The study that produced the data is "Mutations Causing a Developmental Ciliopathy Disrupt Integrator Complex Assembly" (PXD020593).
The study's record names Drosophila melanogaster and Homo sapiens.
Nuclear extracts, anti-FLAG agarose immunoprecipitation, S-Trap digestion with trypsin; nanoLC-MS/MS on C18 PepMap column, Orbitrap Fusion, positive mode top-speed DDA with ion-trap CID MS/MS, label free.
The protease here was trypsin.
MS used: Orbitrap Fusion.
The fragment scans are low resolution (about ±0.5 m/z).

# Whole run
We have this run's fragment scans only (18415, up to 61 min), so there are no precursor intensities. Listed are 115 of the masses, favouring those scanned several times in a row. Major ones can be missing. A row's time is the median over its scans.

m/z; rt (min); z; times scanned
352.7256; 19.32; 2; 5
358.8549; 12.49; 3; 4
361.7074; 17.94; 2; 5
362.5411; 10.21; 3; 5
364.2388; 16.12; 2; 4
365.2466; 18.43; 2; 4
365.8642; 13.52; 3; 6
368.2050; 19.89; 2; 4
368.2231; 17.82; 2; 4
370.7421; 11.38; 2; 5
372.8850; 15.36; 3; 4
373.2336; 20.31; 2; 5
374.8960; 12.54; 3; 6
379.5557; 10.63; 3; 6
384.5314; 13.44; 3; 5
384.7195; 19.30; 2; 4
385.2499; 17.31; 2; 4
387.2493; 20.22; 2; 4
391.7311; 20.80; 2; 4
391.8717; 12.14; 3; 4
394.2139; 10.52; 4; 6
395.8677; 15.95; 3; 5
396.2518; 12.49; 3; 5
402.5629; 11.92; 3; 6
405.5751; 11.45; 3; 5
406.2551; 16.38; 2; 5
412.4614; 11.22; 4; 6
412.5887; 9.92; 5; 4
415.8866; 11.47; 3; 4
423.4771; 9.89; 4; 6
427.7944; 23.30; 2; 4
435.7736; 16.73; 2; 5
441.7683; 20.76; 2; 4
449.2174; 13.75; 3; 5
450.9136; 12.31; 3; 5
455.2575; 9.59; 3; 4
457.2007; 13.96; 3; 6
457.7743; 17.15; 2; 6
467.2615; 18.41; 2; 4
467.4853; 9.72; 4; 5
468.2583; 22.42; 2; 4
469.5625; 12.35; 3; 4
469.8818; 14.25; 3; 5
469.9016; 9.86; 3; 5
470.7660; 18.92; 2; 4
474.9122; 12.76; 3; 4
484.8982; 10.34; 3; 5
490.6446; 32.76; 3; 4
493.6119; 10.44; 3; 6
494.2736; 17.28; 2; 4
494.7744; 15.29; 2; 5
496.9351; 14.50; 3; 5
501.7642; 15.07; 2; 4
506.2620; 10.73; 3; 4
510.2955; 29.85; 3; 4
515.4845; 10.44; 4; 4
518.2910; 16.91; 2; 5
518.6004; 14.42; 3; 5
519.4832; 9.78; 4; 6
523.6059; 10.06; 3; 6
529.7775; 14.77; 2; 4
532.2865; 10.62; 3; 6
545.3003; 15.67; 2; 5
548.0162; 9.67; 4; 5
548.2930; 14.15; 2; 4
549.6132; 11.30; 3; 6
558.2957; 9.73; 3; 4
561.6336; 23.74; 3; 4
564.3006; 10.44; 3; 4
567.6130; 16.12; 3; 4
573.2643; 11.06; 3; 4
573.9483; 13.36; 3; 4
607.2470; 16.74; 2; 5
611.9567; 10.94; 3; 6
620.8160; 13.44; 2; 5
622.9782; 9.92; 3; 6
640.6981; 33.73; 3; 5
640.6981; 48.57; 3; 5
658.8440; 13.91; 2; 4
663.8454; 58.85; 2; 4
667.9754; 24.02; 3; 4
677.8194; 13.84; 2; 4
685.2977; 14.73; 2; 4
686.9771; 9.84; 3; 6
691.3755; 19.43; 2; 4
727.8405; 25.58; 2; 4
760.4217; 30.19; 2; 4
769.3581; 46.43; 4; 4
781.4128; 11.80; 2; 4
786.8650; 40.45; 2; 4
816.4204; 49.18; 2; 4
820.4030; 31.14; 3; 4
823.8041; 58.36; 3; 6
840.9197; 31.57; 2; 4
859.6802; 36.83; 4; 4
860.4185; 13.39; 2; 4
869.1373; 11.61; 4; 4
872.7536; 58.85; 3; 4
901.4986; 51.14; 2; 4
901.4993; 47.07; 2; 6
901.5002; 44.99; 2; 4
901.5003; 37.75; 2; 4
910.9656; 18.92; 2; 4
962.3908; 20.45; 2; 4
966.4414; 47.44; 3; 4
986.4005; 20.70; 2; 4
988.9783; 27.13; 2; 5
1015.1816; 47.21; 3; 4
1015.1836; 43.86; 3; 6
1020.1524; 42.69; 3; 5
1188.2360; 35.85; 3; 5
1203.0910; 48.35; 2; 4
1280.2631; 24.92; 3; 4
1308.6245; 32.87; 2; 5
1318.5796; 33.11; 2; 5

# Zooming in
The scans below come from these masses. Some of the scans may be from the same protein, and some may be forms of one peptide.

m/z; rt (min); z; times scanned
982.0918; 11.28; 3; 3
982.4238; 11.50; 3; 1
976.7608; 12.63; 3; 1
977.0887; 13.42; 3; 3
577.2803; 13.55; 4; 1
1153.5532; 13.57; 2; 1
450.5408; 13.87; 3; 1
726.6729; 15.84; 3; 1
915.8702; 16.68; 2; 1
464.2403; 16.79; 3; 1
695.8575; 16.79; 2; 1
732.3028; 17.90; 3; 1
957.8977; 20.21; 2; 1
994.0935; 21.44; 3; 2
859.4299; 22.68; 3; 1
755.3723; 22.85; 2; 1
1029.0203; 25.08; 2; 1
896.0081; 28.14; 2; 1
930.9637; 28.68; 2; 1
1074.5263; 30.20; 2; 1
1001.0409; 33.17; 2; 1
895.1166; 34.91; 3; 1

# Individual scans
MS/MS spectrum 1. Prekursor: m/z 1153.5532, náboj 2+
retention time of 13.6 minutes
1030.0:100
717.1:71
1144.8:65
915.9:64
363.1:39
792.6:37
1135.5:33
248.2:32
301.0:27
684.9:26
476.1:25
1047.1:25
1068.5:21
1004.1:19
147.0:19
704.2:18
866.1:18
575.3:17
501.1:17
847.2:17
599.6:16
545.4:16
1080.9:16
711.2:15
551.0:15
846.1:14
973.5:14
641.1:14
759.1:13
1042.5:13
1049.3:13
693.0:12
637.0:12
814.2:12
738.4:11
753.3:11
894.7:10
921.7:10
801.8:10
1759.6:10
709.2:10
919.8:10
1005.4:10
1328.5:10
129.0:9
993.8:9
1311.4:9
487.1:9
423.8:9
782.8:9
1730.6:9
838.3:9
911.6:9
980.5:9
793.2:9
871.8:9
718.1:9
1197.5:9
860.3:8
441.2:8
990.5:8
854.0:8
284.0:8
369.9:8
Match: KGDAETDEGSLNEKQEVLDTK
Match confidence: very strong
From: LD07457p (Ankrd11, Q8T0E7)
Fragment annotation: 1030.0: b19++, 717.1: b7, 1144.8: parent-H2O++, 915.9: b17++, 363.1: y3, 248.2: y2, 301.0: b3, 476.1: y4, 147.0: y1, 704.2: y6, 575.3: y5, 501.1: b5, 801.8: b15++, 1328.5: b13-H2O, 129.0: y1-H2O, 718.1: b7 13C, 284.0: b3-NH3

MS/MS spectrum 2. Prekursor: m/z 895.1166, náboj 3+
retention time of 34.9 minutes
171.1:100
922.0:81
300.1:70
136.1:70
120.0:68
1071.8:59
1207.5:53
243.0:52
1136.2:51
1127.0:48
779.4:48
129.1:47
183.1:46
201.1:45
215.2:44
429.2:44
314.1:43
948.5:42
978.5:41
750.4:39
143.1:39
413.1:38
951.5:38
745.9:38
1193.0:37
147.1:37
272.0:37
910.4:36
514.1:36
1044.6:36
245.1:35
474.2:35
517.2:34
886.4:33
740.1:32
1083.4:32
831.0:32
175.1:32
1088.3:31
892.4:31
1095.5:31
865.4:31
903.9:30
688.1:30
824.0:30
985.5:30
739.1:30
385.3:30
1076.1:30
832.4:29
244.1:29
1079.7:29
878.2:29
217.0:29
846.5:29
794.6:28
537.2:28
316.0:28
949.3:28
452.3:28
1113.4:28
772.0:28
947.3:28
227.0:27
Match: VAELEADILDDEYLFDESVLTKR
Match confidence: very strong
From: RNA helicase (l(2)37Cb, Q9VIZ3)
Fragment annotation: 171.1: b2, 922.0: y15++, 300.1: b3, 136.1: imm(Y), 120.0: imm(F), 1071.8: y18++, 1207.5: y10, 1136.2: y19++, 978.5: y16++, 750.4: y12++, 143.1: a2, 413.1: b4, 1193.0: y20++, 272.0: a3, 517.2: y4, 175.1: y1, 865.4: y14++, 739.1: b13++, 385.3: a4, 832.4: y7, 947.3: y8

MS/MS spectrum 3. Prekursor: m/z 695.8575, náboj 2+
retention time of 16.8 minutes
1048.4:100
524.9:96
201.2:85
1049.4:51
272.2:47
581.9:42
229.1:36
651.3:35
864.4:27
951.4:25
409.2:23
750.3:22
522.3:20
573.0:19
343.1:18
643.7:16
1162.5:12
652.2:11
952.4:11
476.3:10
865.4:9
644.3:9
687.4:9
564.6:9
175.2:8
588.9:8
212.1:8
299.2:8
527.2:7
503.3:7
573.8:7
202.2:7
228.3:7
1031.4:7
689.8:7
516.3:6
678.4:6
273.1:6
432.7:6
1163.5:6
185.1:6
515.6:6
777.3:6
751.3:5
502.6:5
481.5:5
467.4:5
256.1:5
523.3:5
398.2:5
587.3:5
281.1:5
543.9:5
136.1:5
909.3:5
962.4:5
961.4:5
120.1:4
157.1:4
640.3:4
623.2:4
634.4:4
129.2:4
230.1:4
Match: DINPSNVELHPR
Match confidence: very strong
From: LD07457p (Ankrd11, Q8T0E7)
Fragment annotation: 1048.4: y9, 524.9: y9++, 201.2: a2, 1049.4: y9 13C, 272.2: y2, 581.9: y10++, 229.1: b2, 651.3: y5, 864.4: y7, 951.4: y8, 409.2: y3, 750.3: y6, 522.3: y4, 343.1: b3, 1162.5: y10, 652.2: y5 13C, 952.4: y8 13C, 476.3: y8++, 865.4: y7 13C, 175.2: y1, 527.2: b5, 1031.4: y9-NH3, 432.7: y7++, 1163.5: y10 13C, 751.3: y6 13C, 523.3: y4 13C, 157.1: y1-H2O, 623.2: b6-H2O

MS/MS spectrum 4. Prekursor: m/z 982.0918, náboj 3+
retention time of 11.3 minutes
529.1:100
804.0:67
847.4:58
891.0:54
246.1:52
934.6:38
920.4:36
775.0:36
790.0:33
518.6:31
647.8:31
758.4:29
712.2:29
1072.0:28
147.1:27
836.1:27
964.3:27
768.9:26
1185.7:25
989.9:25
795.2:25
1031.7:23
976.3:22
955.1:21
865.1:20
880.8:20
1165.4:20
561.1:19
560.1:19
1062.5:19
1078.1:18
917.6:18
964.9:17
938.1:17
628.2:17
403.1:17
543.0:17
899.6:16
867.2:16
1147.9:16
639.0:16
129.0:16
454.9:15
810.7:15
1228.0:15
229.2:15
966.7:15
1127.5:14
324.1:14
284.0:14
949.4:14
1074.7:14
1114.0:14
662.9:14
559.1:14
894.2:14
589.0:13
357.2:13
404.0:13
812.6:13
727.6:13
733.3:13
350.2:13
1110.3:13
Match: SSNNSSPQM(+15.99)QSSSPSPASSNHANDPADVK
Match confidence: very strong
From: LD07457p (Ankrd11, Q8T0E7)
Fragment annotation: 529.1: y5, 804.0: y16++, 847.4: y17++, 891.0: y18++, 246.1: y2, 934.6: y19++, 790.0: y23+++, 758.4: y7, 712.2: y14++, 1072.0: y21++, 147.1: y1, 976.3: parent-H2O+++, 1062.5: y10-H2O, 403.1: b4, 129.0: y1-H2O, 810.7: b16++, 1228.0: y24++, 229.2: y2-NH3, 949.4: b9 or y9-NH3

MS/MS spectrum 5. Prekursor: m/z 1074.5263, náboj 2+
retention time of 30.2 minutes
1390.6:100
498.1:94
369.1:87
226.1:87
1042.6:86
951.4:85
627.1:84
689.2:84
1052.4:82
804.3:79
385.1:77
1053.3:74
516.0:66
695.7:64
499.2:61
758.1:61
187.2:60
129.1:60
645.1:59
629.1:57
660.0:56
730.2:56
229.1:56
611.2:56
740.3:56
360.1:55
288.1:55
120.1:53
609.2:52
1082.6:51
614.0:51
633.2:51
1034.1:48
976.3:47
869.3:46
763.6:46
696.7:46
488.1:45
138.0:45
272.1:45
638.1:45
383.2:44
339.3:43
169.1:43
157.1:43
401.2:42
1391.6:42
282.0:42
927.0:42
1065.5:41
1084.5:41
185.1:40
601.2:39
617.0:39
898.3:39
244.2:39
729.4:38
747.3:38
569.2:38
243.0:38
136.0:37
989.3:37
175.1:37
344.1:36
Match: LDGETLEPQITFDLSEQGR
Match confidence: very strong
From: Nuclear RNA export factor 1 (sbr, Q9U1H9)
Fragment annotation: 1390.6: y12, 498.1: b5-H2O, 951.4: y8, 689.2: y6, 1052.4: y9, 804.3: y7, 516.0: b5, 758.1: b7, 629.1: b6, 229.1: b2, 611.2: b6-H2O, 740.3: b7-H2O, 360.1: y3, 120.1: imm(F), 1391.6: y12 13C, 1065.5: parent-H2O++, 175.1: y1

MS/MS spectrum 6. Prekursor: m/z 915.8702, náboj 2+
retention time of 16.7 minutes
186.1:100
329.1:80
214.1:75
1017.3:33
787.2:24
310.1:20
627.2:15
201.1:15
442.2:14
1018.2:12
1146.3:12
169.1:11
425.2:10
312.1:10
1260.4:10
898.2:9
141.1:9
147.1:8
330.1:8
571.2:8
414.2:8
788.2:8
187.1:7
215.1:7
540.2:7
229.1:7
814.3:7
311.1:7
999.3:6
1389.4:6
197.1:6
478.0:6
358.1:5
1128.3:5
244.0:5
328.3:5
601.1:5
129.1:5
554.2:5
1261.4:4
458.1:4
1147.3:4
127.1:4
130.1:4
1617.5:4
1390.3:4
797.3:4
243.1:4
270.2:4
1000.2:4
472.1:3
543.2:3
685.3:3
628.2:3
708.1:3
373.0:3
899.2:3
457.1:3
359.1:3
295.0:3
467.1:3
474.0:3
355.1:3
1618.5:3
Match: NVDIENETEC(+57.02)SDDYK
Match confidence: very strong
From: LD07457p (Ankrd11, Q8T0E7)
Fragment annotation: 186.1: a2, 329.1: b3, 214.1: b2, 1017.3: y8, 787.2: y6, 310.1: y2, 627.2: y5, 442.2: b4, 1018.2: y8 13C, 1146.3: y9, 425.2: y3 or b4-NH3, 312.1: b3-NH3, 1260.4: y10, 898.2: y7-H2O or b8-NH3, 147.1: y1, 571.2: b5, 414.2: a4, 788.2: y6 13C, 540.2: y4, 814.3: b7, 999.3: y8-H2O, 197.1: b2-NH3, 1128.3: y9-H2O, 129.1: y1-H2O, 554.2: b5-NH3, 1261.4: y10 13C, 1147.3: y9 13C, 1617.5: y13, 797.3: b7-NH3, 543.2: a5, 685.3: b6, 628.2: y5 13C, 1618.5: y13 13C

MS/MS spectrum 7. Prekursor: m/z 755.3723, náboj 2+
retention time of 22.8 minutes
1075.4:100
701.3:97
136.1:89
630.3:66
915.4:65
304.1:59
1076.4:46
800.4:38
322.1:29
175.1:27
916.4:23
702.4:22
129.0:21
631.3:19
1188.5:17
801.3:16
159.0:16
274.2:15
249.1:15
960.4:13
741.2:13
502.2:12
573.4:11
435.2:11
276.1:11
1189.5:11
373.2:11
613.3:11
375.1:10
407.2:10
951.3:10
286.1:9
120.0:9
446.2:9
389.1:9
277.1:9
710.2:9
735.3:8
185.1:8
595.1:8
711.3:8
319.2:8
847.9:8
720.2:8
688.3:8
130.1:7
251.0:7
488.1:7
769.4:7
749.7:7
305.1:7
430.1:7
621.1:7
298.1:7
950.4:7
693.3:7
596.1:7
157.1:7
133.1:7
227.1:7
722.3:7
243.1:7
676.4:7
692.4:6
Match: ASYLC(+57.02)DVAGAEVVR
Match confidence: very strong
From: Nuclear RNA export factor 1 (sbr, Q9U1H9)
Fragment annotation: 1075.4: y10, 701.3: y7, 136.1: imm(Y), 630.3: y6, 915.4: y9, 304.1: b3-H2O, 1076.4: y10 13C, 800.4: y8, 322.1: b3, 175.1: y1, 916.4: y9 13C, 702.4: y7 13C, 631.3: y6 13C, 1188.5: y11, 801.3: y8 13C, 159.0: b2, 274.2: y2, 502.2: y4, 573.4: y5, 435.2: b4, 1189.5: y11 13C, 373.2: y3, 613.3: y6-NH3, 407.2: a4, 710.2: b6, 595.1: b5, 157.1: y1-H2O, 676.4: y12++

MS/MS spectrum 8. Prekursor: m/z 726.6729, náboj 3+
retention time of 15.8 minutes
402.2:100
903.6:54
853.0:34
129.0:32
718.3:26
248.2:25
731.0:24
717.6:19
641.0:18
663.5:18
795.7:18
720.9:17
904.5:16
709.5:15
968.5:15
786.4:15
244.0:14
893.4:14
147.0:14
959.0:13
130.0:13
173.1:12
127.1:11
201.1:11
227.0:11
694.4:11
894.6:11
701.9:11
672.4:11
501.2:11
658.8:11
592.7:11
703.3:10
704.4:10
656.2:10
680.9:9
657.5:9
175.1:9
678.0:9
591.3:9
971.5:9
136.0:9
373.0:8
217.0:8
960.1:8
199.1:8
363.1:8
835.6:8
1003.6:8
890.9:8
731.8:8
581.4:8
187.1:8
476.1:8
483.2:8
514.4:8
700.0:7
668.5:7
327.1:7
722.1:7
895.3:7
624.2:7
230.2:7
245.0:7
Against scan 1, this peptide measures about 128.09 Da lighter. Recurring here: scan 1's y1, y2, y3, y4 and y6. Shifted by that mass: that scan's b3 to 173.1 (b2 here).
Match: GDAETDEGSLNEKQEVLDTK
Match confidence: very strong
From: LD07457p (Ankrd11, Q8T0E7)
Fragment annotation: 402.2: y10+++, 903.6: y16++, 853.0: y15++, 129.0: y1-H2O, 718.3: b7, 248.2: y2, 731.0: y13++, 795.7: y14++, 720.9: parent-H2O+++, 968.5: y17++, 244.0: b3, 147.0: y1, 173.1: b2, 658.8: y11++, 704.4: y6, 363.1: y3, 1003.6: y18++, 187.1: b4++, 476.1: y4, 230.2: y2-H2O

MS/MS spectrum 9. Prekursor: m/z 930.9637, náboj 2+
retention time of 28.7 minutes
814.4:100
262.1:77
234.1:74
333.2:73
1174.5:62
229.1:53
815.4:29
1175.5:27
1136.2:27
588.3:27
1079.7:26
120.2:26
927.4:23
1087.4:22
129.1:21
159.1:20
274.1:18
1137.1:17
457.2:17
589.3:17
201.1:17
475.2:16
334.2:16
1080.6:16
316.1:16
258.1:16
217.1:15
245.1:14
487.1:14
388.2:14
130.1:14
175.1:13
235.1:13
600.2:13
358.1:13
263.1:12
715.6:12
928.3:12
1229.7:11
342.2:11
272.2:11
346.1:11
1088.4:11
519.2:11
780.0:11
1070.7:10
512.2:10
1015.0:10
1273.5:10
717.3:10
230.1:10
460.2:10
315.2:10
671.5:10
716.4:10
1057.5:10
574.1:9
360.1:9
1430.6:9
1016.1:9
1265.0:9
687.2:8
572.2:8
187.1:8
Match: VEIDMVSC(+57.02)LPETVNVR
Match confidence: very strong
From: RNA helicase (l(2)37Cb, Q9VIZ3)
Fragment annotation: 814.4: y7, 1174.5: y10, 229.1: b2, 815.4: y7 13C, 1175.5: y10 13C, 588.3: y5 or b5, 927.4: y8, 1087.4: y9, 274.1: y2, 457.2: b4, 201.1: a2, 487.1: y4, 388.2: y3, 175.1: y1, 928.3: y8 13C, 342.2: b3, 1088.4: y9 13C, 1273.5: b11 or y11, 717.3: y6, 687.2: b6

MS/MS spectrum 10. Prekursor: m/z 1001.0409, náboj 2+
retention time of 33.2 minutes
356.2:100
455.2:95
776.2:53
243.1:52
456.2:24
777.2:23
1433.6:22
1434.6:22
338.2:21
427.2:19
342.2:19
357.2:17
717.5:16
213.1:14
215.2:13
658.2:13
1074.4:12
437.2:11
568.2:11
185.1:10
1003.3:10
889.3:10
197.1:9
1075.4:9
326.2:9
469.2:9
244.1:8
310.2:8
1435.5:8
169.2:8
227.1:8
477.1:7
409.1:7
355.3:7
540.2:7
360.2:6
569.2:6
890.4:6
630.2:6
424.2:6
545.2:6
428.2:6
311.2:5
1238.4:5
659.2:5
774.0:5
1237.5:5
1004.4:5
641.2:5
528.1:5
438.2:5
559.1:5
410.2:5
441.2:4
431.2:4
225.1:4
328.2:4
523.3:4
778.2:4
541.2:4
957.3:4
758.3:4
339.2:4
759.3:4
Match: ELIVIPVYANLPSDMQAK
Match confidence: very strong
From: RNA helicase (l(2)37Cb, Q9VIZ3)
Fragment annotation: 356.2: b3, 455.2: b4, 776.2: y7, 243.1: b2, 456.2: b4 13C, 777.2: y7 13C, 1433.6: y13, 1434.6: y13 13C, 338.2: b3-H2O, 427.2: a4, 357.2: b3 13C, 717.5: y13++, 215.2: a2, 1074.4: y10, 437.2: b4-H2O, 568.2: b5, 1003.3: y9, 889.3: y8, 1075.4: y10 13C, 477.1: y4, 540.2: a5, 890.4: y8 13C, 774.0: y14++, 1237.5: y11, 1004.4: y9 13C, 225.1: b2-H2O, 758.3: y7-H2O

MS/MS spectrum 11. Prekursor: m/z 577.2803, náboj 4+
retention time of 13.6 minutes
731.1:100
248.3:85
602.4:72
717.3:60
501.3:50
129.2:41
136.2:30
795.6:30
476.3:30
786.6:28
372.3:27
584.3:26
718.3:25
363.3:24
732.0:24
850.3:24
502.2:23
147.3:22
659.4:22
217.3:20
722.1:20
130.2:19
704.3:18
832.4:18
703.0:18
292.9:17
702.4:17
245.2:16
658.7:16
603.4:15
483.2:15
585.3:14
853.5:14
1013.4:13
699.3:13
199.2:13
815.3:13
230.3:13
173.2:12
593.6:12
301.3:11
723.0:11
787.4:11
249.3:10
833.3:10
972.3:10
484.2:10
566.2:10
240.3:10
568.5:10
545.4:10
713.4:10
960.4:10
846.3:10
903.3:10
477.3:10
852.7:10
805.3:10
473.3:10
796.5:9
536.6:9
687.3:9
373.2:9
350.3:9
The same neutral mass as scan 1, at another charge and at about the same time. The peaks in common include scan 1's b3, b5, b7, y1, y2, y3, y4 and y6.
Match: KGDAETDEGSLNEKQEVLDTK
Match confidence: very strong
From: LD07457p (Ankrd11, Q8T0E7)
Fragment annotation: 731.1: y13++, 248.3: y2, 602.4: b6 or y10++, 717.3: b7, 501.3: b5, 129.2: y1-H2O, 795.6: y14++, 476.3: y4, 372.3: b4, 584.3: b6-H2O, 718.3: b7 13C, 363.3: y3, 502.2: b5 13C, 147.3: y1, 704.3: y6, 832.4: y7, 483.2: b5-H2O, 699.3: b7-H2O, 301.3: b3, 833.3: y7 13C, 960.4: y8, 846.3: b8, 903.3: b9 or y16++, 477.3: y4 13C, 687.3: b19+++ or y6-NH3, 373.2: b4 13C

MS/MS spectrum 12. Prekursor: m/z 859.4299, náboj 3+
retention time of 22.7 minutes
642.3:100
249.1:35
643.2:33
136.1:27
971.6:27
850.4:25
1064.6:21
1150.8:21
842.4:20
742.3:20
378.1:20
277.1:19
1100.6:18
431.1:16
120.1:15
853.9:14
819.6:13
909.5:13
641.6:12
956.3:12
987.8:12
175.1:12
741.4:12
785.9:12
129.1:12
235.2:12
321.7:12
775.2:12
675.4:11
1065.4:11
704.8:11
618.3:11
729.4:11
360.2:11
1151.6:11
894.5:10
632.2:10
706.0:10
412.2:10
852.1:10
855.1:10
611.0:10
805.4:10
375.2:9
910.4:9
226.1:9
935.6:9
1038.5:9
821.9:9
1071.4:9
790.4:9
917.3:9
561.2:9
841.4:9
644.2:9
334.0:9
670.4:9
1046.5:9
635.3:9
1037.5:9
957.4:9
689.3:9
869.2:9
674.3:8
Match: LYTAWAYKHELEDNTVPEIQR
Match confidence: very strong
From: RNA helicase (l(2)37Cb, Q9VIZ3)
Fragment annotation: 642.3: y5, 249.1: a2, 643.2: y5 13C, 136.1: imm(Y), 971.6: y16++, 1064.6: y17++, 1150.8: y19++, 842.4: y7, 378.1: b3, 277.1: b2, 431.1: b4-H2O, 909.5: b15-H2O++, 956.3: y8, 175.1: y1, 741.4: y6, 321.7: y5++, 632.2: b10++, 1071.4: y9, 790.4: y13++, 635.3: b5, 957.4: y8 13C, 689.3: b11++ or b6-NH3, 869.2: b7

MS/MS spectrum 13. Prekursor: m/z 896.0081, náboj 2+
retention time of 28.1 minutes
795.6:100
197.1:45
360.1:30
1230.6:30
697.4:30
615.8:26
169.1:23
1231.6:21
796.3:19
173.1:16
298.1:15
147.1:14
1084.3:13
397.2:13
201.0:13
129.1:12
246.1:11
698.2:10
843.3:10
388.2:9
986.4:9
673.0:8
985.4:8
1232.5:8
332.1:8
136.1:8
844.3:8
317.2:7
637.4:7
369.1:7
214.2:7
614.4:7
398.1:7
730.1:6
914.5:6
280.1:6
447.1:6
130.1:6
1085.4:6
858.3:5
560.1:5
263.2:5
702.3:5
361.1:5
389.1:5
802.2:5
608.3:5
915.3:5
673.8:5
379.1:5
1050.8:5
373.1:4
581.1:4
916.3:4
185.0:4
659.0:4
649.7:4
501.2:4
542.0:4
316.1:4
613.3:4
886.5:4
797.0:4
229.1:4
Match: SLPVYPFKEDLIAAVK via the M+1 peak
Match confidence: very strong
From: RNA helicase (l(2)37Cb, Q9VIZ3)
Fragment annotation: 795.6: y14++, 1230.6: y11, 697.4: y12++, 615.8: y11++, 1231.6: y11 13C, 173.1: a2, 298.1: b3, 147.1: y1, 397.2: b4, 201.0: b2, 129.1: y1-H2O, 246.1: y2, 388.2: y4, 136.1: imm(Y), 317.2: y3, 369.1: a4, 614.4: y6, 914.5: b8-H2O, 280.1: b3-H2O, 858.3: y8, 560.1: b5, 379.1: b4-H2O, 501.2: y5, 886.5: parent-H2O++, 229.1: y2-NH3

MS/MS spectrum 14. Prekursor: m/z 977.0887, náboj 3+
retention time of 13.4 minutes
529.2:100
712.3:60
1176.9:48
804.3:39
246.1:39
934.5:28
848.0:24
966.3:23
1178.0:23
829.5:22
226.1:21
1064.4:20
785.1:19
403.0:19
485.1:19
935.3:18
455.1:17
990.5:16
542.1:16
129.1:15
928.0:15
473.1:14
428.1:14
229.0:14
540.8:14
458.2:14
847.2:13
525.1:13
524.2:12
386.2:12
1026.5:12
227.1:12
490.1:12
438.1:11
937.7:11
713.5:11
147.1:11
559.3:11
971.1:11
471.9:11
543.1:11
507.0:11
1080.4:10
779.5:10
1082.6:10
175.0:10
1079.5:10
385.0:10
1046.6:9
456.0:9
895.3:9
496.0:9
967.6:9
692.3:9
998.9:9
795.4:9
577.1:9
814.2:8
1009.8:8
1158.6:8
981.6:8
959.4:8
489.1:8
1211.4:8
Match: SSNNSSPQMQSSSPSPASSN(+0.98)HANDPADVK
Match confidence: weak
Other contenders: SSNNSSPQMQ(+0.98)SSSPSPASSNHANDPADVK, very weak
The fragments leave the site open.
From: LD07457p (Ankrd11, Q8T0E7), if the peptide is right
Fragment annotation, taking the likeliest candidate: 529.2: y5, 712.3: y14++, 1176.9: y23++, 804.3: y16++, 246.1: y2, 848.0: y17++, 966.3: y9, 829.5: y8, 1064.4: y21++ or y10-NH3, 785.1: b8-NH3 or y23+++, 403.0: b4, 129.1: y1-H2O, 473.1: b5-NH3, 229.0: y2-NH3, 490.1: b5, 147.1: y1, 971.1: parent-H2O+++, 175.0: b2, 385.0: b4-H2O, 998.9: y20++, 577.1: b6, 814.2: y24+++, 1211.4: y24-H2O++

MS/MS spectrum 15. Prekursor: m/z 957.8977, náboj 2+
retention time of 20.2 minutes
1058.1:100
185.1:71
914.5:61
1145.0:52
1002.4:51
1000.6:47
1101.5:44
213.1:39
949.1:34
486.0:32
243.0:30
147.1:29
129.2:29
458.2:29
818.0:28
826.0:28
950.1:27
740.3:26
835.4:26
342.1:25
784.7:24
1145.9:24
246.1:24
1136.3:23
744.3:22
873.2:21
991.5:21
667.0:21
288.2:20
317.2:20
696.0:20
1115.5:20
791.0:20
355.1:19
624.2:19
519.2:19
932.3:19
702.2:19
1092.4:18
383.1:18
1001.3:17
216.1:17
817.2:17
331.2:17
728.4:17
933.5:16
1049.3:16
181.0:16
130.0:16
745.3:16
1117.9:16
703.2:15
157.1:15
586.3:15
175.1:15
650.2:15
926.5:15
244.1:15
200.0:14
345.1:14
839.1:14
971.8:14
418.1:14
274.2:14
Match: RWDEDDDMSDMTTAVK
Match confidence: very strong
From: Nuclear RNA export factor 1 (sbr, Q9U1H9)
Fragment annotation: 914.5: b7-H2O, 949.1: parent-H2O++, 147.1: y1, 129.2: a1 or y1-H2O, 458.2: b3, 835.4: y8-NH3 or b14++, 246.1: y2, 317.2: y3, 519.2: y5, 932.3: b7, 702.2: b5, 817.2: b6, 650.2: y6, 418.1: y4

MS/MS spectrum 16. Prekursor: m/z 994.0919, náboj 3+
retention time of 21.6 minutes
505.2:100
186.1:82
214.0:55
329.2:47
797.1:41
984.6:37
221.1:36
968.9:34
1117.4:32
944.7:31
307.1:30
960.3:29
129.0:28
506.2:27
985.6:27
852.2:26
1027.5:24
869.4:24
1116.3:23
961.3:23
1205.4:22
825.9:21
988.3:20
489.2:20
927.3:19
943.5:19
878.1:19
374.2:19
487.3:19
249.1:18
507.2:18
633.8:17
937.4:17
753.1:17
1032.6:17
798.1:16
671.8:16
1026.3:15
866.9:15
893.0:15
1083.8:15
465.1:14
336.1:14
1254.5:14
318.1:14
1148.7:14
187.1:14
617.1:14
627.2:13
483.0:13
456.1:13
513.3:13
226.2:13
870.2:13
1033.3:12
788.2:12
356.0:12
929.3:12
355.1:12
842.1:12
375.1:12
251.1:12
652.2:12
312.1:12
Match: NVDIENETEC(+57.02)SDDYKSNDSLYN(+0.98)GGLK
Match confidence: strong
From: LD07457p (Ankrd11, Q8T0E7)
Fragment annotation: 186.1: a2, 214.0: b2, 329.2: b3, 968.9: y17++, 129.0: y1-H2O, 852.2: y8, 1205.4: y21++, 988.3: parent-H2O+++, 489.2: y5, 374.2: y4, 487.3: y13+++, 1026.3: b9-H2O, 1083.8: y19++, 1148.7: y20++, 788.2: y14++, 652.2: y6, 312.1: b3-NH3

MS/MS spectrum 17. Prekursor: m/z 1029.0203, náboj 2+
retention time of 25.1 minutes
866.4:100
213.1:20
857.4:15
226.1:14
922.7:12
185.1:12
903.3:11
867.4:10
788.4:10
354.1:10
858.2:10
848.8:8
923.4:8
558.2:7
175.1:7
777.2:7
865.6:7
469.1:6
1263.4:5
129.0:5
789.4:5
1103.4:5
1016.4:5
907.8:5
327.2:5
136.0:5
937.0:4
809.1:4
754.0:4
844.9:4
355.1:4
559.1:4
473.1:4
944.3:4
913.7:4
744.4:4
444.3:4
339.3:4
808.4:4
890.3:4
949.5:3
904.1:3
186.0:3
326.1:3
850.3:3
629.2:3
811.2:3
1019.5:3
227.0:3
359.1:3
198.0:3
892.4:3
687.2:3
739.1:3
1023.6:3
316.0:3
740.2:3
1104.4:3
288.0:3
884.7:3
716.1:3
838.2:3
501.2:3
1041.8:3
Match: IVIPQQN(+0.98)C(+57.02)SIDTEGNVLR
Match confidence: moderate
Other contenders: IVIPQ(+0.98)QNC(+57.02)SIDTEGNVLR, very weak; IVIPQQ(+0.98)NC(+57.02)SIDTEGNVLR, very weak
The fragments leave the site open.
From: LD07457p (Ankrd11, Q8T0E7)
Fragment annotation, taking the likeliest candidate: 866.4: y15++, 213.1: b2, 857.4: y15-H2O++, 922.7: y16++, 185.1: a2, 903.3: y8, 788.4: y7, 558.2: y5, 175.1: y1, 777.2: b7-NH3, 1263.4: y11, 789.4: y7 13C, 1103.4: y10, 1016.4: y9, 754.0: y13++, 326.1: b3, 687.2: y6, 1104.4: y10 13C, 288.0: y2, 501.2: y4

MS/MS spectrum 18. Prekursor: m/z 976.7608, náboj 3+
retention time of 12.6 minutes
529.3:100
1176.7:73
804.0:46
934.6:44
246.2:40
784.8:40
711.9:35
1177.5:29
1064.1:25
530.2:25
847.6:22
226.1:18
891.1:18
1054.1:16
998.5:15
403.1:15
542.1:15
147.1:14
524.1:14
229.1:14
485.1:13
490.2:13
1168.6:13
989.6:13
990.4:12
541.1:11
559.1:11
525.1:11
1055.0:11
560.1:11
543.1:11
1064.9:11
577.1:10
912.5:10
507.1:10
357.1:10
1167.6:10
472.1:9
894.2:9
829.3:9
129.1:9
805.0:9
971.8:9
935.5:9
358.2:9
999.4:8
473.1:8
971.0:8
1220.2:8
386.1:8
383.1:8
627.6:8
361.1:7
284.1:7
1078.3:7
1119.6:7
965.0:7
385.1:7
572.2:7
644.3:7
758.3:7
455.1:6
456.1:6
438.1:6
Compared with scan 4, the neutral mass is about 15.99 Da lighter. Recurring here: that scan's y2, y5, y7, y14++, y16++, y17++, y18++ and y19++. Moved by the same mass, divided by the ion's charge: that scan's y21++ to 1064.1, y23+++ to 784.8, y24++ to 1220.2.
Match: SSNNSSPQMQSSSPSPASSNHANDPADVK
Match confidence: very strong
From: LD07457p (Ankrd11, Q8T0E7)
Fragment annotation: 529.3: y5, 1176.7: y23++, 804.0: y16++, 934.6: y19++, 246.2: y2, 784.8: y23+++, 711.9: y14++, 1064.1: y21++, 530.2: y5 13C, 847.6: y17++, 891.1: y18++, 998.5: y20++, 403.1: b4, 147.1: y1, 229.1: y2-NH3, 490.2: b5, 989.6: y20-H2O++, 577.1: b6, 1167.6: y11 or y23-H2O++, 472.1: b5-H2O, 829.3: y8, 129.1: y1-H2O, 971.0: parent-H2O+++, 1220.2: y24++, 386.1: b4-NH3, 627.6: y12++, 361.1: y3, 385.1: b4-H2O, 644.3: y6, 758.3: y7

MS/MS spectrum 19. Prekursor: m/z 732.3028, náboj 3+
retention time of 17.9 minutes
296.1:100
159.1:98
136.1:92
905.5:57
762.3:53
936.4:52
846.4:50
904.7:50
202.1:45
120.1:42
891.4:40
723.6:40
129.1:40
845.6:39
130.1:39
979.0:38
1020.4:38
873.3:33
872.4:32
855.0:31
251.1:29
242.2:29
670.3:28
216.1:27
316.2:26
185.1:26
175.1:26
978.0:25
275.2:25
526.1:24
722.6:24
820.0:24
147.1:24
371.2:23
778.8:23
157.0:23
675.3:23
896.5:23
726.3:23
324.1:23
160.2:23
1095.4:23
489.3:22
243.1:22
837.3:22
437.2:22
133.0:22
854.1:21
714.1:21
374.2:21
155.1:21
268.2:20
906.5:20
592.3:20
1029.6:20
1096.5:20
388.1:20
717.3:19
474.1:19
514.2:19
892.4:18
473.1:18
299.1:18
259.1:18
Match: C(+57.02)YSDIEEDYEESGEDVKK
Match confidence: very strong
From: LD07457p (Ankrd11, Q8T0E7)
Fragment annotation: 296.1: a2, 136.1: imm(Y), 762.3: y7, 936.4: y16++, 891.4: y8, 129.1: y1-H2O, 1020.4: y9, 275.2: y2, 526.1: b4, 147.1: y1, 778.8: y13++, 675.3: y6, 726.3: parent-H2O+++, 324.1: b2, 489.3: y4, 133.0: a1, 854.1: b14++, 714.1: y12++, 374.2: y3, 592.3: y10++, 717.3: b11++, 892.4: y8 13C

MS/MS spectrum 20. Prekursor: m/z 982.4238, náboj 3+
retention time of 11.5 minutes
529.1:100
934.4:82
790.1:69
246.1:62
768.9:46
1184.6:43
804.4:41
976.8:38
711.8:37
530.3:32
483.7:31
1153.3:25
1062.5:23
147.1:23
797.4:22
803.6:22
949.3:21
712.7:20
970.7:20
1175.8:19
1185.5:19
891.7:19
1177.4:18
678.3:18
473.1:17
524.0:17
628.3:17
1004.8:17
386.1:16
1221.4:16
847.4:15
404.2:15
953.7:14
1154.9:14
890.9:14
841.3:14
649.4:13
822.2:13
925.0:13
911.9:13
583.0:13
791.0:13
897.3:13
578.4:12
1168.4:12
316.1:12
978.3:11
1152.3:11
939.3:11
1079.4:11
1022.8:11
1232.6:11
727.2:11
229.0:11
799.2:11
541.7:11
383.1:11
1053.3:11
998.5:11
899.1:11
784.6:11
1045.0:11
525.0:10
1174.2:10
Match: SSNNSSPQM(+15.99)QSSSPSPASSNHANDPADVK via the M+1 peak
Match confidence: weak
Other contenders: SSN(+0.98)NSSPQM(+15.99)QSSSPSPASSNHANDPADVK, very weak; SSNN(+0.98)SSPQM(+15.99)QSSSPSPASSNHANDPADVK, very weak
From: LD07457p (Ankrd11, Q8T0E7)
Fragment annotation, taking the likeliest candidate: 529.1: y5, 934.4: y19++, 790.1: y23+++, 246.1: y2, 1184.6: y23++, 711.8: y14++, 530.3: y5 13C, 483.7: y9++, 1062.5: y10-H2O, 147.1: y1, 949.3: b9, 473.1: b5-NH3, 386.1: b4-NH3, 847.4: y17++, 890.9: y18++, 998.5: y20++

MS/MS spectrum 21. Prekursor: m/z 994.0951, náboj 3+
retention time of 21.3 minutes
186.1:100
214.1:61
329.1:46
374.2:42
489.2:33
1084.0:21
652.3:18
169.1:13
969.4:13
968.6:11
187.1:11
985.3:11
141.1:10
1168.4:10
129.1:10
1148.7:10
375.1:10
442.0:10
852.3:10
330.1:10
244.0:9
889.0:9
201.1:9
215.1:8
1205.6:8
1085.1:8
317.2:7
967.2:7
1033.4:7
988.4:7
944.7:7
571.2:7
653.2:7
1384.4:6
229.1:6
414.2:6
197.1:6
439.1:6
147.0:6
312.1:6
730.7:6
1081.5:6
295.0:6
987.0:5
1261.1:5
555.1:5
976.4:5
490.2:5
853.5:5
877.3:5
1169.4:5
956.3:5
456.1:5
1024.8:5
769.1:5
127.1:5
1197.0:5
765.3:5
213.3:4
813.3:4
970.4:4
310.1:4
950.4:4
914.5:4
Same precursor as scan 16 and at about the same time. Shared peaks include scan 16's y4, y5, y6, y8, y17++, y19++, y20++ and y21++.
Match: NVDIENETEC(+57.02)SDDYKSNDSLYN(+0.98)GGLK
Match confidence: very strong
From: LD07457p (Ankrd11, Q8T0E7)
Fragment annotation: 186.1: a2, 214.1: b2, 329.1: b3, 374.2: y4, 489.2: y5, 1084.0: y19++, 652.3: y6, 968.6: y17++, 1168.4: y11, 129.1: y1-H2O, 1148.7: y20++, 375.1: y4 13C, 442.0: b4, 852.3: y8, 889.0: y16++, 1205.6: y21++, 317.2: y3, 1033.4: y18++, 571.2: b5, 653.2: y6 13C, 414.2: a4, 197.1: b2-NH3, 147.0: y1, 312.1: b3-NH3, 1081.5: y10, 1261.1: y22-H2O++, 490.2: y5 13C, 853.5: y8 13C, 1169.4: y11 13C, 765.3: y7

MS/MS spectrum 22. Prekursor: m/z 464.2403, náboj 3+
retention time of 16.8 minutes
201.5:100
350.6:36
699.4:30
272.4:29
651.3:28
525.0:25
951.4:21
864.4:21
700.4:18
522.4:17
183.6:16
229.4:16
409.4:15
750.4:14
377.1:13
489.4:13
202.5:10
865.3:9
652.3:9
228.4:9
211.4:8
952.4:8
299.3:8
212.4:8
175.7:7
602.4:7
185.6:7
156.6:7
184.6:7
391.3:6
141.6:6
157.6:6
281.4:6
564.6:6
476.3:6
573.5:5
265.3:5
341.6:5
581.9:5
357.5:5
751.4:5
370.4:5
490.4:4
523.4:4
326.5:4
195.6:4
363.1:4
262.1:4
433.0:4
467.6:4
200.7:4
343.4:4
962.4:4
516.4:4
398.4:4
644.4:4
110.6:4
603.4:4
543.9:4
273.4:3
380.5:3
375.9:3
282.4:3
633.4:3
Same neutral mass as scan 3, at another charge and at about the same time. Recurring here: that scan's y4, y5, y6, y7, y8, y8++, y9++ and y10++.
Match: DINPSNVELHPR
Match confidence: very strong
From: LD07457p (Ankrd11, Q8T0E7)
Fragment annotation: 201.5: a2, 350.6: y9+++, 272.4: y2, 651.3: y5, 525.0: y9++, 951.4: y8, 864.4: y7, 522.4: y4, 409.4: y3, 750.4: y6, 865.3: y7 13C, 652.3: y5 13C, 952.4: y8 13C, 391.3: y3-H2O, 476.3: y8++, 581.9: y10++, 751.4: y6 13C, 523.4: y4 13C, 343.4: b3, 375.9: y6++, 633.4: y5-H2O

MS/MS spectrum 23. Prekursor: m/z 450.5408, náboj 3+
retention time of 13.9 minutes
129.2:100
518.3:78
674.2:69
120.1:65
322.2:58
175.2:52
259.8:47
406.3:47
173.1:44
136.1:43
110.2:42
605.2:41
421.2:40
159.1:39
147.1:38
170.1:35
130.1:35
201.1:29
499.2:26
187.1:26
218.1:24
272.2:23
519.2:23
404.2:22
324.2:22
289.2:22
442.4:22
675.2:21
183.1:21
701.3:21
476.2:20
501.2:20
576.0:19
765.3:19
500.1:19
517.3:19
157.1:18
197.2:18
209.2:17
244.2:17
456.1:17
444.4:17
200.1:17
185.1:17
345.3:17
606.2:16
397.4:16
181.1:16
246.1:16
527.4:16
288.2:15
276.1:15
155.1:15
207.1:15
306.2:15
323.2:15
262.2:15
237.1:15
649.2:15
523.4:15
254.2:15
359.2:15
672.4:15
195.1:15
Match: NM(+15.99)SVHC(+57.02)SPVFR
Match confidence: very strong
From: Small ribosomal subunit protein uS17 (RpS11, Q0E9B6)
Fragment annotation: 518.3: y4, 120.1: imm(F), 322.2: y2, 175.2: y1, 259.8: y4++, 110.2: imm(H), 605.2: y5, 421.2: y3, 519.2: y4 13C, 404.2: y3-NH3, 765.3: y6, 157.1: y1-H2O, 606.2: y5 13C

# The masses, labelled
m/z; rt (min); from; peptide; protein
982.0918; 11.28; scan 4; SSNNSSPQM(+15.99)QSSSPSPASSNHANDPADVK; Ankrd11
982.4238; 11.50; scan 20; SSNNSSPQM(+15.99)QSSSPSPASSNHANDPADVK via the M+1 peak (modification uncertain); Ankrd11
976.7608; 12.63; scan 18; SSNNSSPQMQSSSPSPASSNHANDPADVK; Ankrd11
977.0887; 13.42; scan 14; SSNNSSPQMQSSSPSPASSN(+0.98)HANDPADVK (only a guess); Ankrd11, if the peptide is right
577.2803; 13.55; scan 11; KGDAETDEGSLNEKQEVLDTK; Ankrd11
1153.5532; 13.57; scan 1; KGDAETDEGSLNEKQEVLDTK; Ankrd11
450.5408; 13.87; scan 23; NM(+15.99)SVHC(+57.02)SPVFR; RpS11
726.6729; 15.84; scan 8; GDAETDEGSLNEKQEVLDTK; Ankrd11
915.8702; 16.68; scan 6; NVDIENETEC(+57.02)SDDYK; Ankrd11
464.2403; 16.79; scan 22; DINPSNVELHPR; Ankrd11
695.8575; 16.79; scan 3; DINPSNVELHPR; Ankrd11
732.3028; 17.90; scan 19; C(+57.02)YSDIEEDYEESGEDVKK; Ankrd11
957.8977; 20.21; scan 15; RWDEDDDMSDMTTAVK; sbr
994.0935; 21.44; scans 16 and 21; NVDIENETEC(+57.02)SDDYKSNDSLYN(+0.98)GGLK; Ankrd11
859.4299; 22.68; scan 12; LYTAWAYKHELEDNTVPEIQR; l(2)37Cb
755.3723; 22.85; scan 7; ASYLC(+57.02)DVAGAEVVR; sbr
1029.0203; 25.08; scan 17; IVIPQQN(+0.98)C(+57.02)SIDTEGNVLR (site uncertain); Ankrd11
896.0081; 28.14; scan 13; SLPVYPFKEDLIAAVK via the M+1 peak; l(2)37Cb
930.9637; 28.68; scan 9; VEIDMVSC(+57.02)LPETVNVR; l(2)37Cb
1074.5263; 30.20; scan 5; LDGETLEPQITFDLSEQGR; sbr
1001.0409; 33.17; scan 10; ELIVIPVYANLPSDMQAK; l(2)37Cb
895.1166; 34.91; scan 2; VAELEADILDDEYLFDESVLTKR; l(2)37Cb

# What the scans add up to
- Scans 1, 3, 4, 6, 8, 11, 16, 17, 18, 19, 20, 21 and 22: 8 peptides of LD07457p (Ankrd11, Q8T0E7). These scans cover residues 58-78, 106-123, 179-204, 210-227, 307-335 and 373-384 of its 640 residues. Scan 14 may belong here too.
- Scans 2, 9, 10, 12 and 13: 5 peptides of RNA helicase (l(2)37Cb, Q9VIZ3). These scans cover residues 99-121, 251-266, 494-511, 590-610 and 778-793 of its 894 residues.
- Scans 5, 7 and 15: 3 peptides of Nuclear RNA export factor 1 (sbr, Q9U1H9). These scans cover residues 71-86, 340-358 and 364-377 of its 672 residues.